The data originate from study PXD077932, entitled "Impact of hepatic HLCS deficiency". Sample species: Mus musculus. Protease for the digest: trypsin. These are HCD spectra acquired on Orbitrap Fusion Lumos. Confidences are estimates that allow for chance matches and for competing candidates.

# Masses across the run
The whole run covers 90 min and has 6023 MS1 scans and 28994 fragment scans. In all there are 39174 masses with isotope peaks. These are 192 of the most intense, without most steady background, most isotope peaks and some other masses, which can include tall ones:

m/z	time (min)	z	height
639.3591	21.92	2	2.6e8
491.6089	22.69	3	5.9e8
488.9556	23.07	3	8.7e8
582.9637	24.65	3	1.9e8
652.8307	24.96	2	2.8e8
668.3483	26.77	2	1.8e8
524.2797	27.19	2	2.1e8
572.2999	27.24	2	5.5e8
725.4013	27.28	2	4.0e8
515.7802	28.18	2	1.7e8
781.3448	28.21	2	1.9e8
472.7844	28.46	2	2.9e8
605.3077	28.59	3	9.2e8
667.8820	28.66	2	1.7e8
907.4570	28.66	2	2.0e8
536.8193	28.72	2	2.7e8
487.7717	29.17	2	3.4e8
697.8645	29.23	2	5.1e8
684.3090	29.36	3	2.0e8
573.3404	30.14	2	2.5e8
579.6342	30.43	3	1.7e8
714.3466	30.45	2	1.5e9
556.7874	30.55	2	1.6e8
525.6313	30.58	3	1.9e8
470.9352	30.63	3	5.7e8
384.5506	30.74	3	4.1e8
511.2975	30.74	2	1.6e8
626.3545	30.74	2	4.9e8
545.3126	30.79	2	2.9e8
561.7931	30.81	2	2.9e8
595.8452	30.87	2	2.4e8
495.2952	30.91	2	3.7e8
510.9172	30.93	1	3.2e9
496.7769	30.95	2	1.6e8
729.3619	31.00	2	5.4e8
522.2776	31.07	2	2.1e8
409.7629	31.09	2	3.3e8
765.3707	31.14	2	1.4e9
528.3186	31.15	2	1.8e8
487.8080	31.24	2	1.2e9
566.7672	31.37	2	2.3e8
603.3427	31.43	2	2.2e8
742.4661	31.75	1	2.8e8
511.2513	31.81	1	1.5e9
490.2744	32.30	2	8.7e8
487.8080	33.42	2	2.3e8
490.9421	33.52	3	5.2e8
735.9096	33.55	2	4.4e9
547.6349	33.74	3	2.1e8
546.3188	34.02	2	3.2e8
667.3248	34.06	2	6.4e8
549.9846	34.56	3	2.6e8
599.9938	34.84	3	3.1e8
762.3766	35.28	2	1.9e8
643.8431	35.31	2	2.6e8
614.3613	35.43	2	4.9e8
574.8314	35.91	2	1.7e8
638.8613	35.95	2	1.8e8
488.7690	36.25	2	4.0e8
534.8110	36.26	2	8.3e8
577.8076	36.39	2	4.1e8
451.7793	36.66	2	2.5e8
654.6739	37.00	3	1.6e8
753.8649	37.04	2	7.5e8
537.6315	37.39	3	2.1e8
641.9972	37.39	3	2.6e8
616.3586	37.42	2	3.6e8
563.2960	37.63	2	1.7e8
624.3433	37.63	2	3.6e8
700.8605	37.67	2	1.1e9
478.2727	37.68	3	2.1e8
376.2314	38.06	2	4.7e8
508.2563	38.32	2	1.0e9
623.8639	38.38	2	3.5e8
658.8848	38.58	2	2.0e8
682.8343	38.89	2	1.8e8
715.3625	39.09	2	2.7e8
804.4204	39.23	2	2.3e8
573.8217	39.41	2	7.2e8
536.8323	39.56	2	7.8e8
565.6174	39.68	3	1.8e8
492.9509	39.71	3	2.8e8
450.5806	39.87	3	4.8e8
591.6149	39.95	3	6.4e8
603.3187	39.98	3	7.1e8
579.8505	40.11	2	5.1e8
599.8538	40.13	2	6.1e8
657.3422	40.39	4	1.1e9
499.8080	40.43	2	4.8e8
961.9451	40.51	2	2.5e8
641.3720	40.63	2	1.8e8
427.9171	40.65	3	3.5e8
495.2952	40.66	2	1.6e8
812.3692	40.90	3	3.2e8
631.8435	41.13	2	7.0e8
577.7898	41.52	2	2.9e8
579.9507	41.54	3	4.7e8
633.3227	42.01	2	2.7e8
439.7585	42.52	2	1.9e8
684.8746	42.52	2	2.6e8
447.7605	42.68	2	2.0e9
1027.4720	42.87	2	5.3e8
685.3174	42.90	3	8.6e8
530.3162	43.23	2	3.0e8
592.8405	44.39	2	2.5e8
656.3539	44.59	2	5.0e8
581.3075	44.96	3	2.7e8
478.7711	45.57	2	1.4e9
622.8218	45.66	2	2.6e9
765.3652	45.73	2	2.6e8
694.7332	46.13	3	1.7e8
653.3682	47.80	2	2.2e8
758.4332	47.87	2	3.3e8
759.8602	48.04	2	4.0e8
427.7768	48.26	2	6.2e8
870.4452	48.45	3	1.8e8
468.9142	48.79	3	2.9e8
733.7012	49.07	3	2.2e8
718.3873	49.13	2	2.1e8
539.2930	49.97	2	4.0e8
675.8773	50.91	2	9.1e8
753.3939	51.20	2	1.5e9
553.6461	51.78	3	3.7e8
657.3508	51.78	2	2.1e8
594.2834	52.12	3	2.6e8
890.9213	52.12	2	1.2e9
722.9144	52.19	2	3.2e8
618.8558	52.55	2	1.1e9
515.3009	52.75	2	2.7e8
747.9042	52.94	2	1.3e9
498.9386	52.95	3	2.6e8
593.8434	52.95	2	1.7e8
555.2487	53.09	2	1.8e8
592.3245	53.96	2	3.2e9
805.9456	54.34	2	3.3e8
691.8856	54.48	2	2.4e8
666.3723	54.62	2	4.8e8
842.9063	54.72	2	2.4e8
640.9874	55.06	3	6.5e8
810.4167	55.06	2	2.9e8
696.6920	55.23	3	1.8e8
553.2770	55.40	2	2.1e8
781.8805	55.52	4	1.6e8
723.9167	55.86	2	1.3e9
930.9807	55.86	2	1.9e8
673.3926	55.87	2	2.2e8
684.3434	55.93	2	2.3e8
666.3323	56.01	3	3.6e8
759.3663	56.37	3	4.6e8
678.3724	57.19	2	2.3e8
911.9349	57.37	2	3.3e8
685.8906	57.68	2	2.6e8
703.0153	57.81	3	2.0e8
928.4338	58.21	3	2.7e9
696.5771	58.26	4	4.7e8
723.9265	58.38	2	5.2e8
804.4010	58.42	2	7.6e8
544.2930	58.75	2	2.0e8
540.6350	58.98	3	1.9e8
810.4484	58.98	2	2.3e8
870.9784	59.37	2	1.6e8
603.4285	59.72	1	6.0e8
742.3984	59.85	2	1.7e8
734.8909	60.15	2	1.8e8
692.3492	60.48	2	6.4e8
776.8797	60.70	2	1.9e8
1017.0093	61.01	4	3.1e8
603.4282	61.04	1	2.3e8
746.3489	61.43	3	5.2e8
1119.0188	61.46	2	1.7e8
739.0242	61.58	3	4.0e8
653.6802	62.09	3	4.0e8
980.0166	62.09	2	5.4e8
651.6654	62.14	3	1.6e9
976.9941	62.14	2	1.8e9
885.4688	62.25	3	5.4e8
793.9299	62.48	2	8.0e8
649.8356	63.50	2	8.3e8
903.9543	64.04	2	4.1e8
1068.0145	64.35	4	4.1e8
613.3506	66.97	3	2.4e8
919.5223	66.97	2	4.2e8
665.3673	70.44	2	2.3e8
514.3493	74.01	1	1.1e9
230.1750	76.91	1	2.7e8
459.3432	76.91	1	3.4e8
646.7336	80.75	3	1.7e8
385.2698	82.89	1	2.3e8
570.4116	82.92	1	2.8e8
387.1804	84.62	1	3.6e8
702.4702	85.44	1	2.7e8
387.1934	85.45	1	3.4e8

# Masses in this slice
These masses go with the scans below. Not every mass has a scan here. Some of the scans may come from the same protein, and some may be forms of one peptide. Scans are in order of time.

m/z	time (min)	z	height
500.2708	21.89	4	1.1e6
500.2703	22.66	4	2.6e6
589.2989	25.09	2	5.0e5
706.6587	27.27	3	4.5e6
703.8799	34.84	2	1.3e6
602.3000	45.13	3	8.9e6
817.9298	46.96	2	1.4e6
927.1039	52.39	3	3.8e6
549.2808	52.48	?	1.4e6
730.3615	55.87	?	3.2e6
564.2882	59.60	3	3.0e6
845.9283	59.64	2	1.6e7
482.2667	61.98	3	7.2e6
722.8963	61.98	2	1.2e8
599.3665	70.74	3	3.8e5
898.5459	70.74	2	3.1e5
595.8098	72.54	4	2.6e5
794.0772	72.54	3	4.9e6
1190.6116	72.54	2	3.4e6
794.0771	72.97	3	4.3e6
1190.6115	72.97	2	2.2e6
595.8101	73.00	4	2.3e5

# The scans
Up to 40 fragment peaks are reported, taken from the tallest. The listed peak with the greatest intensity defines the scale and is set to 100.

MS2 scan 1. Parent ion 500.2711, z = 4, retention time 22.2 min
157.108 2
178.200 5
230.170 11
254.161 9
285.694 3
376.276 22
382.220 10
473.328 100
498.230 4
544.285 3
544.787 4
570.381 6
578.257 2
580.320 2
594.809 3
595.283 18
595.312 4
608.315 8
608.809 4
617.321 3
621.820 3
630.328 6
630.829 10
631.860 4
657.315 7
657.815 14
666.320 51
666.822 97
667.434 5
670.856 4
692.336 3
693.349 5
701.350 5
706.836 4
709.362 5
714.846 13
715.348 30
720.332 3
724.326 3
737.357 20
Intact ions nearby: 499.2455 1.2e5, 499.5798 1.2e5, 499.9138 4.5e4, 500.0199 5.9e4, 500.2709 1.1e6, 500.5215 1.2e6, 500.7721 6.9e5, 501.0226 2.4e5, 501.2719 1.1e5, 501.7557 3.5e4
Fragment matches:
- y1, 376.276
- y2, 473.328
- y3, 570.381
- y3(2+), 285.694
- y4, 667.434
- b2, 254.161
- b3, 382.220
- b5, 608.315
- b6, 737.357
- b9(2+), 544.285
- b10(2+), 608.809
- b11(2+), 666.320
- b12(2+), 714.846
- b6-NH3, 720.332
- b11-H2O(2+), 657.315
- a5, 580.320
- a6, 709.362
- internal PRED, 498.230
- internal PPRED, 595.283
- internal PPREDP, 692.336
- tag ion, 230.170
Interpretation: RPQPEEPPREDPPPK[TMT6plex] - 99%

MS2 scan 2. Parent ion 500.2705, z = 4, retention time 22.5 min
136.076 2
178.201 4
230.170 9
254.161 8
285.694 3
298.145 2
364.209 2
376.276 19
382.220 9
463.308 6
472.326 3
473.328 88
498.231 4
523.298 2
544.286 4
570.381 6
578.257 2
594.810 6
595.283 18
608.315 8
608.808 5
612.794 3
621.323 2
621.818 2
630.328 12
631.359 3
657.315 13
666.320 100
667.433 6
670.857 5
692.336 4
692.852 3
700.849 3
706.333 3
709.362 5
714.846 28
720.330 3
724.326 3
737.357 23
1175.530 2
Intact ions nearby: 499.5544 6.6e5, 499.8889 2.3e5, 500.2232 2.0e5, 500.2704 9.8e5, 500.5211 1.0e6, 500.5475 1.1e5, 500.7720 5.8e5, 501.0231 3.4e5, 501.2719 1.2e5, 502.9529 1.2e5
Same precursor as scan 1 and at about the same time. Recurring here: scan 1's b10(2+), b11(2+), b12(2+), y1, y2, y3, y3(2+) and y4.
Fragment matches:
- y1, 376.276
- y2, 473.328
- y3, 570.381
- y3(2+), 285.694
- y4, 667.433
- y9(2+), 631.359
- b2, 254.161
- b3, 382.220
- b5, 608.315
- b6, 737.357
- b9(2+), 544.286
- b10(2+), 608.808
- b11(2+), 666.320
- b12(2+), 714.846
- b3-H2O, 364.209
- b6-NH3, 720.330
- b11-H2O(2+), 657.315
- b12-NH3(2+), 706.333
- a6, 709.362
- internal PRED, 498.231
- internal PPRED, 595.283
- internal PPREDP, 692.336
- tag ion, 230.170
Interpretation: RPQPEEPPREDPPPK[TMT6plex] - 99%

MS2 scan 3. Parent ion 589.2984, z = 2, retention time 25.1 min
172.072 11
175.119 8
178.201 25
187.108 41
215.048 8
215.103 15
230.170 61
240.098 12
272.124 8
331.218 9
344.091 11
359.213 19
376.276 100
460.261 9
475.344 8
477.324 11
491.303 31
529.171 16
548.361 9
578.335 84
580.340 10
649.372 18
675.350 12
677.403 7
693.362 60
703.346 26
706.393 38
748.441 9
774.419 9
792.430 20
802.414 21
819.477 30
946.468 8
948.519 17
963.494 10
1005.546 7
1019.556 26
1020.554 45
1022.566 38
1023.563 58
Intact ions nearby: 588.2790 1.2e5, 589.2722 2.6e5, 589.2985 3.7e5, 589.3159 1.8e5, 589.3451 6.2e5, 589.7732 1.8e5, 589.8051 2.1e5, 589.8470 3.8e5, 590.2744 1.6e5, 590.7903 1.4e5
Fragment matches:
- y1, 376.276
- y2, 491.303
- y3, 578.335
- y4, 693.362
- y5, 792.430
- y7, 963.494
- b2, 215.103
- b3, 272.124
- y4-H2O, 675.350
- y5-H2O, 774.419
- y7-NH3, 946.468
- a2, 187.108
- internal GN, 172.072
- tag ion, 230.170
Interpretation: DVGNVDSDK[TMT6plex] - 99%

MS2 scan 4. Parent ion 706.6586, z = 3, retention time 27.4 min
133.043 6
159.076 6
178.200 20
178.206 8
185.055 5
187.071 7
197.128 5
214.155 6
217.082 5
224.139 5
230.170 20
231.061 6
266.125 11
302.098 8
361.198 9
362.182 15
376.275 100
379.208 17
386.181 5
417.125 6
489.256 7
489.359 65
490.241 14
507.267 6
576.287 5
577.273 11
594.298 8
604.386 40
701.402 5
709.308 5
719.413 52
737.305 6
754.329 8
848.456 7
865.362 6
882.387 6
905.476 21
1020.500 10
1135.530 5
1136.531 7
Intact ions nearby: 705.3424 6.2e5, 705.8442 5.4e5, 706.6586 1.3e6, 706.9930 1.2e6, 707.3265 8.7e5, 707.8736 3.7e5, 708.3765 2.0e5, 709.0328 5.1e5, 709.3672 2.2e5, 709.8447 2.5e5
Fragment matches:
- y1, 376.275
- y2, 489.359
- y3, 604.386
- y4, 719.413
- y5, 848.456
- y6, 905.476
- y7, 1020.500
- y8, 1135.530
- b3, 379.208
- b4, 507.267
- b5, 594.298
- b6, 754.329
- b7, 882.387
- y4-H2O, 701.402
- b2-H2O, 224.139
- b3-H2O, 361.198
- b3-NH3, 362.182
- b4-H2O, 489.256
- b4-NH3, 490.241
- b5-H2O, 576.287
- b5-NH3, 577.273
- b6-NH3, 737.305
- b7-NH3, 865.362
- a2, 214.155
- internal GE-CO, 159.076
- internal GE, 187.071
- internal TD, 217.082
- internal DD, 231.061
- internal HQ, 266.125
- internal DGE, 302.098
- internal DDGE, 417.125
- immonium C(cam), 133.043
- tag ion, 230.170
- y8+i, 1136.531
Interpretation: QLHQSC[Carbamidomethyl]QTDDGEDDLK[TMT6plex] - 99%

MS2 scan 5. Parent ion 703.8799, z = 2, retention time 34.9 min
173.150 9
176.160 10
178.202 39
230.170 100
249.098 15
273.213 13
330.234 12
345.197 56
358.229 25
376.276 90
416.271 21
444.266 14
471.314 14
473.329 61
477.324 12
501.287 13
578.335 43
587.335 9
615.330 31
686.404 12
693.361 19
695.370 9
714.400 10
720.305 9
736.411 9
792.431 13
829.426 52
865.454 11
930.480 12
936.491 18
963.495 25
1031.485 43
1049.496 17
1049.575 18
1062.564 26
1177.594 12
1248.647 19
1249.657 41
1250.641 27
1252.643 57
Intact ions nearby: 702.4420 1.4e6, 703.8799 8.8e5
Against scan 3, the neutral mass is about 229.16 Da heavier. Shared peaks include that scan's y1, y3, y4, y5 and y7. Moved by the same mass: scan 3's b2 to 444.266, b3 to 501.287.
Fragment matches:
- y1, 376.276
- y3, 578.335
- y4, 693.361
- y5, 792.431
- y7, 963.495
- y8, 1062.564
- b1, 345.197
- b2, 444.266
- b3, 501.287
- b4, 615.330
- b5, 714.400
- b6, 829.426
- b8, 1031.485
- a2, 416.271
- a4, 587.335
- a5, 686.404
- precursor-NH3(2+), 695.370
- tag ion, 230.170
Interpretation: [TMT6plex]-DVGNVDSDK[TMT6plex] - 99%

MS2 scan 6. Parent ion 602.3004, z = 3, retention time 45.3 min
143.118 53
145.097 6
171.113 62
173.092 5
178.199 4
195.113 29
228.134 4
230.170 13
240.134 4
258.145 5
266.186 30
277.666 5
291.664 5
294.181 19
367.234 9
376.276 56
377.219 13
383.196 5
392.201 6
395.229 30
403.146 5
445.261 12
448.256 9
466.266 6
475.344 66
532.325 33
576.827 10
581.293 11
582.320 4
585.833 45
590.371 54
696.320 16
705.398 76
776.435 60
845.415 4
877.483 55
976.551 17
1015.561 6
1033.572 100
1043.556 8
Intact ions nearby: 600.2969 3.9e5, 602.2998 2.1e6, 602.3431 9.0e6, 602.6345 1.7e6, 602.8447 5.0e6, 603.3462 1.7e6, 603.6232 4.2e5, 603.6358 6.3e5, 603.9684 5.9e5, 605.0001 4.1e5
Fragment matches:
- y4, 532.325
- b2, 445.261
- b3, 582.320
- b3(2+), 291.664
- b5(2+), 392.201
- y7-CH4SO, 845.415
- b5-H2O(2+), 383.196
- tag ion, 230.170
Interpretation: [TMT6plex]-TNHSNIM[Oxidation]DDPFIR - 90%

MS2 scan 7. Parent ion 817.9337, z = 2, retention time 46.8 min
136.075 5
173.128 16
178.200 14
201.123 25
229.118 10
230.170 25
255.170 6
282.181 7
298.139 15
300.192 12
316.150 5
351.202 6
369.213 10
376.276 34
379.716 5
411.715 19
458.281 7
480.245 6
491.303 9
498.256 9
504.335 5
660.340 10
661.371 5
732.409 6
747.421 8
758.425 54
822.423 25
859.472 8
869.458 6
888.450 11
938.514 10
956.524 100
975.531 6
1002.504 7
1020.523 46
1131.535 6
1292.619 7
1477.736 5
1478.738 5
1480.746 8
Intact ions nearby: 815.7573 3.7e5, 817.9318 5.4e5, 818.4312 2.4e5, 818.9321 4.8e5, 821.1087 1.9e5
Fragment matches:
- y1, 376.276
- y2, 504.335
- y4, 747.421
- y6, 975.531
- y9, 1292.619
- b2, 458.281
- b4, 660.340
- b6, 888.450
- b8, 1131.535
- tag ion, 230.170
Interpretation: [TMT6plex]-IDSDLDNEQK[TMT6plex] - 99%

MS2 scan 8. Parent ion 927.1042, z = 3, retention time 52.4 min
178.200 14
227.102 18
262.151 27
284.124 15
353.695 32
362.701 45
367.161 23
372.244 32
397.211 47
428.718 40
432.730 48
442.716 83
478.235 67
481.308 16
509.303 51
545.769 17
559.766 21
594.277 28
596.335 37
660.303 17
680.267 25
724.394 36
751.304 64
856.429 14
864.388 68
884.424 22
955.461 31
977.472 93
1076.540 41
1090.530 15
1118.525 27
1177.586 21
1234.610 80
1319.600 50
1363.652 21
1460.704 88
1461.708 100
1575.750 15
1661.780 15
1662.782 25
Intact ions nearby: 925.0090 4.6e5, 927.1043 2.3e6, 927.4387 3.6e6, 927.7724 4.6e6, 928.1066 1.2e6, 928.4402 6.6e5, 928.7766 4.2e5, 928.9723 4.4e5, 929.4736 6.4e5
Fragment matches:
- y2, 262.151
- y5, 680.267
- y6, 751.304
- y7, 864.388
- y8, 977.472
- y9, 1076.540
- y10, 1177.586
- y11, 1234.610
- y12, 1363.652
- y13, 1460.704
- y15, 1661.780
- b2, 372.244
- b3, 509.303
- b4, 596.335
- b5, 724.394
- b5(2+), 362.701
- b6, 884.424
- b6(2+), 442.716
- b7, 955.461
- b7(2+), 478.235
- b8, 1118.525
- b8(2+), 559.766
- b10, 1319.600
- b10(2+), 660.303
- b5-H2O(2+), 353.695
- b9-H2O(2+), 594.277
- a3, 481.308
- a6, 856.429
- a8, 1090.530
- internal PE, 227.102
- internal PEG, 284.124
- y13+i, 1461.708
- y15+i, 1662.782
Interpretation: [TMT6plex]-AAHSQC[Carbamidomethyl]AYSNPEGTVLLAC[Carbamidomethyl]EESR - 99%

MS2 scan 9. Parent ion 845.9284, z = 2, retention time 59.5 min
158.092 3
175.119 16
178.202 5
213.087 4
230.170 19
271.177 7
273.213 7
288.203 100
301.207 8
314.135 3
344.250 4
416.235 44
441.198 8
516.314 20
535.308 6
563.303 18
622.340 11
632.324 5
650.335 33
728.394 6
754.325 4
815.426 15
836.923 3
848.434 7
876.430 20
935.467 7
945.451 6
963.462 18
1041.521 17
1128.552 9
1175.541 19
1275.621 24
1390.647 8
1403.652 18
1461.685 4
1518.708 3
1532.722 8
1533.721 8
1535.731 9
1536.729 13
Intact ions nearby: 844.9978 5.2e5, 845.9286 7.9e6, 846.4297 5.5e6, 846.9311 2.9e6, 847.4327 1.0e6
Fragment matches:
- y1, 175.119
- y2, 288.203
- y4, 516.314
- y6, 728.394
- y7, 815.426
- y9, 1041.521
- y10, 1128.552
- y11, 1275.621
- y12, 1390.647
- b1, 301.207
- b2, 416.235
- b3, 563.303
- b4, 650.335
- b6, 876.430
- b7, 963.462
- b9, 1175.541
- b11, 1403.652
- y1-NH3, 158.092
- y2-NH3, 271.177
- b4-H2O, 632.324
- b7-H2O, 945.451
- a1, 273.213
- a3, 535.308
- a4, 622.340
- a6, 848.434
- a7, 935.467
- precursor-H2O(2+), 836.923
- internal PD, 213.087
- internal SPE, 314.135
- internal PDLD, 441.198
- tag ion, 230.170
Interpretation: [TMT6plex]-ADFSPESPDLDLR - 99%

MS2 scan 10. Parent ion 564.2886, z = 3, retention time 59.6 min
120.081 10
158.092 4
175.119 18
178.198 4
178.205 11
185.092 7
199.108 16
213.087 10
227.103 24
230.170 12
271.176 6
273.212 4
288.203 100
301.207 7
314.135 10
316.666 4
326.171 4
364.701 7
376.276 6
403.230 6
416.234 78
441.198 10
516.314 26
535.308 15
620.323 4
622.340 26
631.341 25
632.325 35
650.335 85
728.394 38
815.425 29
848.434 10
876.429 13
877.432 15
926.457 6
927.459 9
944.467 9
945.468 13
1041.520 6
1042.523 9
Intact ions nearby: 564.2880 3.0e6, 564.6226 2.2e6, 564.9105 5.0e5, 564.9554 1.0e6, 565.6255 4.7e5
The same neutral mass as scan 9, in a different charge state and at about the same time. The peaks in common include scan 9's b4, b6, y1, y2, y4, y6, y7 and y9.
Fragment matches:
- y1, 175.119
- y2, 288.203
- y3, 403.230
- y4, 516.314
- y5, 631.341
- y6, 728.394
- y6(2+), 364.701
- y7, 815.425
- y8, 944.467
- y9, 1041.520
- b1, 301.207
- b2, 416.234
- b4, 650.335
- b6, 876.429
- y1-NH3, 158.092
- y2-NH3, 271.176
- y8-H2O, 926.457
- b4-H2O, 632.325
- a1, 273.212
- a3, 535.308
- a4, 622.340
- a6, 848.434
- internal SP, 185.092
- internal PE-CO, 199.108
- internal PD, 213.087
- internal PE, 227.103
- internal SPE, 314.135
- internal PDL, 326.171
- internal PDLD, 441.198
- immonium F, 120.081
- tag ion, 230.170
Interpretation: [TMT6plex]-ADFSPESPDLDLR - 99%

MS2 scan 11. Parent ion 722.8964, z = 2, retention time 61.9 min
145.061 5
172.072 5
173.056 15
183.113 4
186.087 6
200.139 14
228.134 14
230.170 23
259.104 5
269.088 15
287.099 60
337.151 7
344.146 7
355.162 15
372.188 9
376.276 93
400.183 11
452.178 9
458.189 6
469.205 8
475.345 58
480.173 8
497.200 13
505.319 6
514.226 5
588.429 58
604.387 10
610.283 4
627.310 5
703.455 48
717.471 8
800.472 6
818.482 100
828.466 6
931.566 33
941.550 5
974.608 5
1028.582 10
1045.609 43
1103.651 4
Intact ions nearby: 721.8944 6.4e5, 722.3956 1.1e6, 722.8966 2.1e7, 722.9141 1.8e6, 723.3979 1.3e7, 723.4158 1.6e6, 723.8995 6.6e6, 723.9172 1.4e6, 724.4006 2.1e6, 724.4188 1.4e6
Fragment matches:
- y1, 376.276
- y2, 475.345
- y3, 588.429
- y4, 703.455
- y5, 818.482
- y6, 931.566
- y7, 1045.609
- b2, 173.056
- b3, 287.099
- b4, 400.183
- b5, 514.226
- b6, 627.310
- y5-H2O, 800.472
- y7-NH3, 1028.582
- b3-H2O, 269.088
- b5-NH3, 497.200
- b6-NH3, 610.283
- a2, 145.061
- a3, 259.104
- a4, 372.188
- internal GN, 172.072
- internal NI-CO, 200.139
- internal NI, 228.134
- internal IDD, 344.146
- internal NIDD, 458.189
- tag ion, 230.170
Interpretation: DGNINIDDLVK[TMT6plex] - 99%

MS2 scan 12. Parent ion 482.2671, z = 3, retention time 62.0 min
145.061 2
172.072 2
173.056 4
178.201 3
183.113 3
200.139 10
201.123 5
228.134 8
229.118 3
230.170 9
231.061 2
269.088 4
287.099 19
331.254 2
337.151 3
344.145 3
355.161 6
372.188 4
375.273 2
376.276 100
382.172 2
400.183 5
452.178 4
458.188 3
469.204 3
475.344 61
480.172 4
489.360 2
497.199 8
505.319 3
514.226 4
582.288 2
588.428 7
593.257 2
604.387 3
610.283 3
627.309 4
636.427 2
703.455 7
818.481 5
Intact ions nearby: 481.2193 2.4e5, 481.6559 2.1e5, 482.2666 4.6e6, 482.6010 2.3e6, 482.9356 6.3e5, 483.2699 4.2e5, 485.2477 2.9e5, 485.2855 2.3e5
Same neutral mass as scan 11, at another charge and at about the same time. Recurring here: scan 11's b4, b5, b6, y1, y2, y3, y4 and y5.
Fragment matches:
- y1, 376.276
- y2, 475.344
- y3, 588.428
- y4, 703.455
- y5, 818.481
- b2, 173.056
- b3, 287.099
- b4, 400.183
- b5, 514.226
- b6, 627.309
- b3-H2O, 269.088
- b4-H2O, 382.172
- b5-NH3, 497.199
- b6-NH3, 610.283
- a2, 145.061
- a4, 372.188
- internal GN, 172.072
- internal NI-CO, 200.139
- internal ID-CO, 201.123
- internal NI, 228.134
- internal ID, 229.118
- internal DD, 231.061
- internal IDD, 344.145
- internal NIDD, 458.188
- tag ion, 230.170
Interpretation: DGNINIDDLVK[TMT6plex] - 99%

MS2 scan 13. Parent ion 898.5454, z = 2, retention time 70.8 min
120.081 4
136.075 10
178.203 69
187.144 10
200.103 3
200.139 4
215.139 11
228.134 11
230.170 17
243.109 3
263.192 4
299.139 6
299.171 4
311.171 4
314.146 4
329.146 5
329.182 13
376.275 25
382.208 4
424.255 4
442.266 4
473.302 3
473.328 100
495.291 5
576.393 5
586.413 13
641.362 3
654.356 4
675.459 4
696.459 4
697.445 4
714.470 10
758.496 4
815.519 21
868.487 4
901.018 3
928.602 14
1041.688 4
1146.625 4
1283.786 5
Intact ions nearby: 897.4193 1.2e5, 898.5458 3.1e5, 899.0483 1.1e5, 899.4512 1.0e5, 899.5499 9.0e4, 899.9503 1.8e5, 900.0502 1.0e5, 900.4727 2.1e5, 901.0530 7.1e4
Fragment matches:
- y1, 376.275
- y2, 473.328
- y3, 586.413
- y4, 714.470
- y5, 815.519
- y6, 928.602
- y7, 1041.688
- y9, 1283.786
- b2, 215.139
- b3, 329.182
- b4, 442.266
- b6, 641.362
- b8, 868.487
- y4-H2O, 696.459
- y4-NH3, 697.445
- b3-H2O, 311.171
- b4-H2O, 424.255
- b5-H2O, 495.291
- a2, 187.144
- internal AQ, 200.103
- internal LN-CO, 200.139
- internal LN, 228.134
- internal QN, 243.109
- internal NLA, 299.171
- internal AQN, 314.146
- tag ion, 230.170
Interpretation: TLNLAQNLLTQLPK[TMT6plex] - 99%

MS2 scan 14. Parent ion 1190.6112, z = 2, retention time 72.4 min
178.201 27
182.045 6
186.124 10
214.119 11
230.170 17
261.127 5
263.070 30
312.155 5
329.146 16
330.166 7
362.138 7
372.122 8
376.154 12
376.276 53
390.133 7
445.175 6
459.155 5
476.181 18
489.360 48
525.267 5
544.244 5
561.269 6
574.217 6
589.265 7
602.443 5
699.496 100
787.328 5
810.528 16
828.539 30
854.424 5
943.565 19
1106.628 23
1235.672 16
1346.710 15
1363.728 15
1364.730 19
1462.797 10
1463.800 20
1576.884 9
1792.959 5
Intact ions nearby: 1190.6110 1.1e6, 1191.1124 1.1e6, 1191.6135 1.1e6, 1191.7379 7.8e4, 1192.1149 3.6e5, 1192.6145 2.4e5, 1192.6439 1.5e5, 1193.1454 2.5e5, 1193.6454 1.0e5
Fragment matches:
- y1, 376.276
- y2, 489.360
- y3, 602.443
- y4, 699.496
- y5, 828.539
- y6, 943.565
- y7, 1106.628
- y8, 1235.672
- y9, 1363.728
- y10, 1462.797
- b2, 214.119
- b3, 329.146
- b4, 476.181
- b5, 589.265
- y5-H2O, 810.528
- y9-NH3, 1346.710
- b4-NH3, 459.155
- b5-CH4SO, 525.267
- b7-H2O, 787.328
- b8-CH4SO, 854.424
- a2, 186.124
- a5, 561.269
- internal M[Oxidation]L, 261.127
- internal DM[Oxidation], 263.070
- internal LSE-H2O, 312.155
- internal LSE, 330.166
- internal VDM[Oxidation], 362.138
- internal DM[Oxidation]L, 376.154
- tag ion, 230.170
- y9+i, 1364.730
Interpretation: NVDM[Oxidation]LSELVQEYDEPILK[TMT6plex] - 99%

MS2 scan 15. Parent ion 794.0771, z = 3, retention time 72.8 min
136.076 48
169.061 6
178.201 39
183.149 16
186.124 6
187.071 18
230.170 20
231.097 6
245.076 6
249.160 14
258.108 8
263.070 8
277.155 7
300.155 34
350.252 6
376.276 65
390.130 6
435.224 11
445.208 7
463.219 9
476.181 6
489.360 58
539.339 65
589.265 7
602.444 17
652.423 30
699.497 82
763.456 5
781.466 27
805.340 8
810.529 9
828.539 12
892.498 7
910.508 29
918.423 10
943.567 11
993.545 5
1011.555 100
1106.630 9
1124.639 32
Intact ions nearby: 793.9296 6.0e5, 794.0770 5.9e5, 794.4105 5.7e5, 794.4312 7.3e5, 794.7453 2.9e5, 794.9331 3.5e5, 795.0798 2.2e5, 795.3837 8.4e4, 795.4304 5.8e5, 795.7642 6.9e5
The same neutral mass as scan 14, in a different charge state and at about the same time. The peaks in common include that scan's b5, y1, y2, y3, y4, y5, y6 and y7.
Fragment matches:
- y1, 376.276
- y2, 489.360
- y3, 602.444
- y4, 699.497
- y4(2+), 350.252
- y5, 828.539
- y6, 943.567
- y7, 1106.630
- b4, 476.181
- b5, 589.265
- b7, 805.340
- b8, 918.423
- y5-H2O, 810.529
- a2, 186.124
- internal DE, 245.076
- internal QE, 258.108
- internal DM[Oxidation], 263.070
- immonium Y, 136.076
- tag ion, 230.170
Interpretation: NVDM[Oxidation]LSELVQEYDEPILK[TMT6plex] - 99%

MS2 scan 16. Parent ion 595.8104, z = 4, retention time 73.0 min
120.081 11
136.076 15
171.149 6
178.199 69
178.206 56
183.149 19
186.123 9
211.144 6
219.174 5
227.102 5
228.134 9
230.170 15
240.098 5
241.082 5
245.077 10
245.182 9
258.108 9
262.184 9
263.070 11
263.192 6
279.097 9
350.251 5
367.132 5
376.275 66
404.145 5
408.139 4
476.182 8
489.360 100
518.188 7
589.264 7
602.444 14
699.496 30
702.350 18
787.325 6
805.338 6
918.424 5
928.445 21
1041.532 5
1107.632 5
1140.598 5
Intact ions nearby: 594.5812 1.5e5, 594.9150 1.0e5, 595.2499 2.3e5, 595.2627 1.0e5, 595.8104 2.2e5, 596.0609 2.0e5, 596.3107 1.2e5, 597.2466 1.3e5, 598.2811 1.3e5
Same neutral mass as scan 15, at another charge and at about the same time. Recurring here: that scan's b5, b7, b8, y1, y2, y3, y4 and y4(2+).
Fragment matches:
- y1, 376.275
- y2, 489.360
- y2(2+), 245.182
- y3, 602.444
- y4, 699.496
- y4(2+), 350.251
- b4, 476.182
- b5, 589.264
- b7, 805.338
- b8, 918.424
- b7-H2O, 787.325
- a2, 186.123
- internal PI-CO, 183.149
- internal PI, 211.144
- internal EP, 227.102
- internal VQ, 228.134
- internal QE-H2O, 240.098
- internal DE, 245.077
- internal QE, 258.108
- internal DM[Oxidation], 263.070
- internal YD, 279.097
- internal EYD, 408.139
- immonium Y, 136.076
- tag ion, 230.170
Interpretation: NVDM[Oxidation]LSELVQEYDEPILK[TMT6plex] - 90%

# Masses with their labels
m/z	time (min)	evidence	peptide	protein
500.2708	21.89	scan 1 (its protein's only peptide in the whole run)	RPQPEEPPREDPPPK[TMT6plex]	Mug2 (rests on one peptide)
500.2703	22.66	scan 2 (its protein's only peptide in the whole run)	RPQPEEPPREDPPPK[TMT6plex]	Mug2 (rests on one peptide)
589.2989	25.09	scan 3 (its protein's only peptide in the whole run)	DVGNVDSDK[TMT6plex]	Arhgap29 (rests on one peptide)
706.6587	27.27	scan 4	QLHQSC[Carbamidomethyl]QTDDGEDDLK[TMT6plex]	Cops2
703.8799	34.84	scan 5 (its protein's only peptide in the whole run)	[TMT6plex]-DVGNVDSDK[TMT6plex]	Arhgap29 (rests on one peptide)
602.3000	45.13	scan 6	[TMT6plex]-TNHSNIM[Oxidation]DDPFIR	Cops2
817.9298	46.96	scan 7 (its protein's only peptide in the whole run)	[TMT6plex]-IDSDLDNEQK[TMT6plex]	Tgtp1 (rests on one peptide)
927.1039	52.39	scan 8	[TMT6plex]-AAHSQC[Carbamidomethyl]AYSNPEGTVLLAC[Carbamidomethyl]EESR	Cpn2
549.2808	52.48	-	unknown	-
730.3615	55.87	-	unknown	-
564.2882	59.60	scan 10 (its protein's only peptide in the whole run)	[TMT6plex]-ADFSPESPDLDLR	Pgghg (rests on one peptide)
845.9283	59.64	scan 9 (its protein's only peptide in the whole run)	[TMT6plex]-ADFSPESPDLDLR	Pgghg (rests on one peptide)
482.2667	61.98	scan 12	DGNINIDDLVK[TMT6plex]	Letm1
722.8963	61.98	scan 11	DGNINIDDLVK[TMT6plex]	Letm1
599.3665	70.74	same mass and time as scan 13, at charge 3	TLNLAQNLLTQLPK[TMT6plex]	Cpn2
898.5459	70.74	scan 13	TLNLAQNLLTQLPK[TMT6plex]	Cpn2
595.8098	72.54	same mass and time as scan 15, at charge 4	NVDM[Oxidation]LSELVQEYDEPILK[TMT6plex]	Nap1l4
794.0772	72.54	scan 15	NVDM[Oxidation]LSELVQEYDEPILK[TMT6plex]	Nap1l4
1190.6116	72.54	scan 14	NVDM[Oxidation]LSELVQEYDEPILK[TMT6plex]	Nap1l4
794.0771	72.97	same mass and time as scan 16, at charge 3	NVDM[Oxidation]LSELVQEYDEPILK[TMT6plex]	Nap1l4
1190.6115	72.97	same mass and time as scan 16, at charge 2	NVDM[Oxidation]LSELVQEYDEPILK[TMT6plex]	Nap1l4
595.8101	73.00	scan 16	NVDM[Oxidation]LSELVQEYDEPILK[TMT6plex]	Nap1l4

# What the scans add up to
- Scans 4 and 6: 2 peptides of COP9 signalosome complex subunit 2 (Cops2, P61202). These scans cover residues 174-189 and 332-344 of its 443 residues.
- Scans 8 and 13: 2 peptides of Carboxypeptidase N subunit 2 (Cpn2, Q9DBB9). These scans cover residues 173-186 and 476-498 of its 547 residues.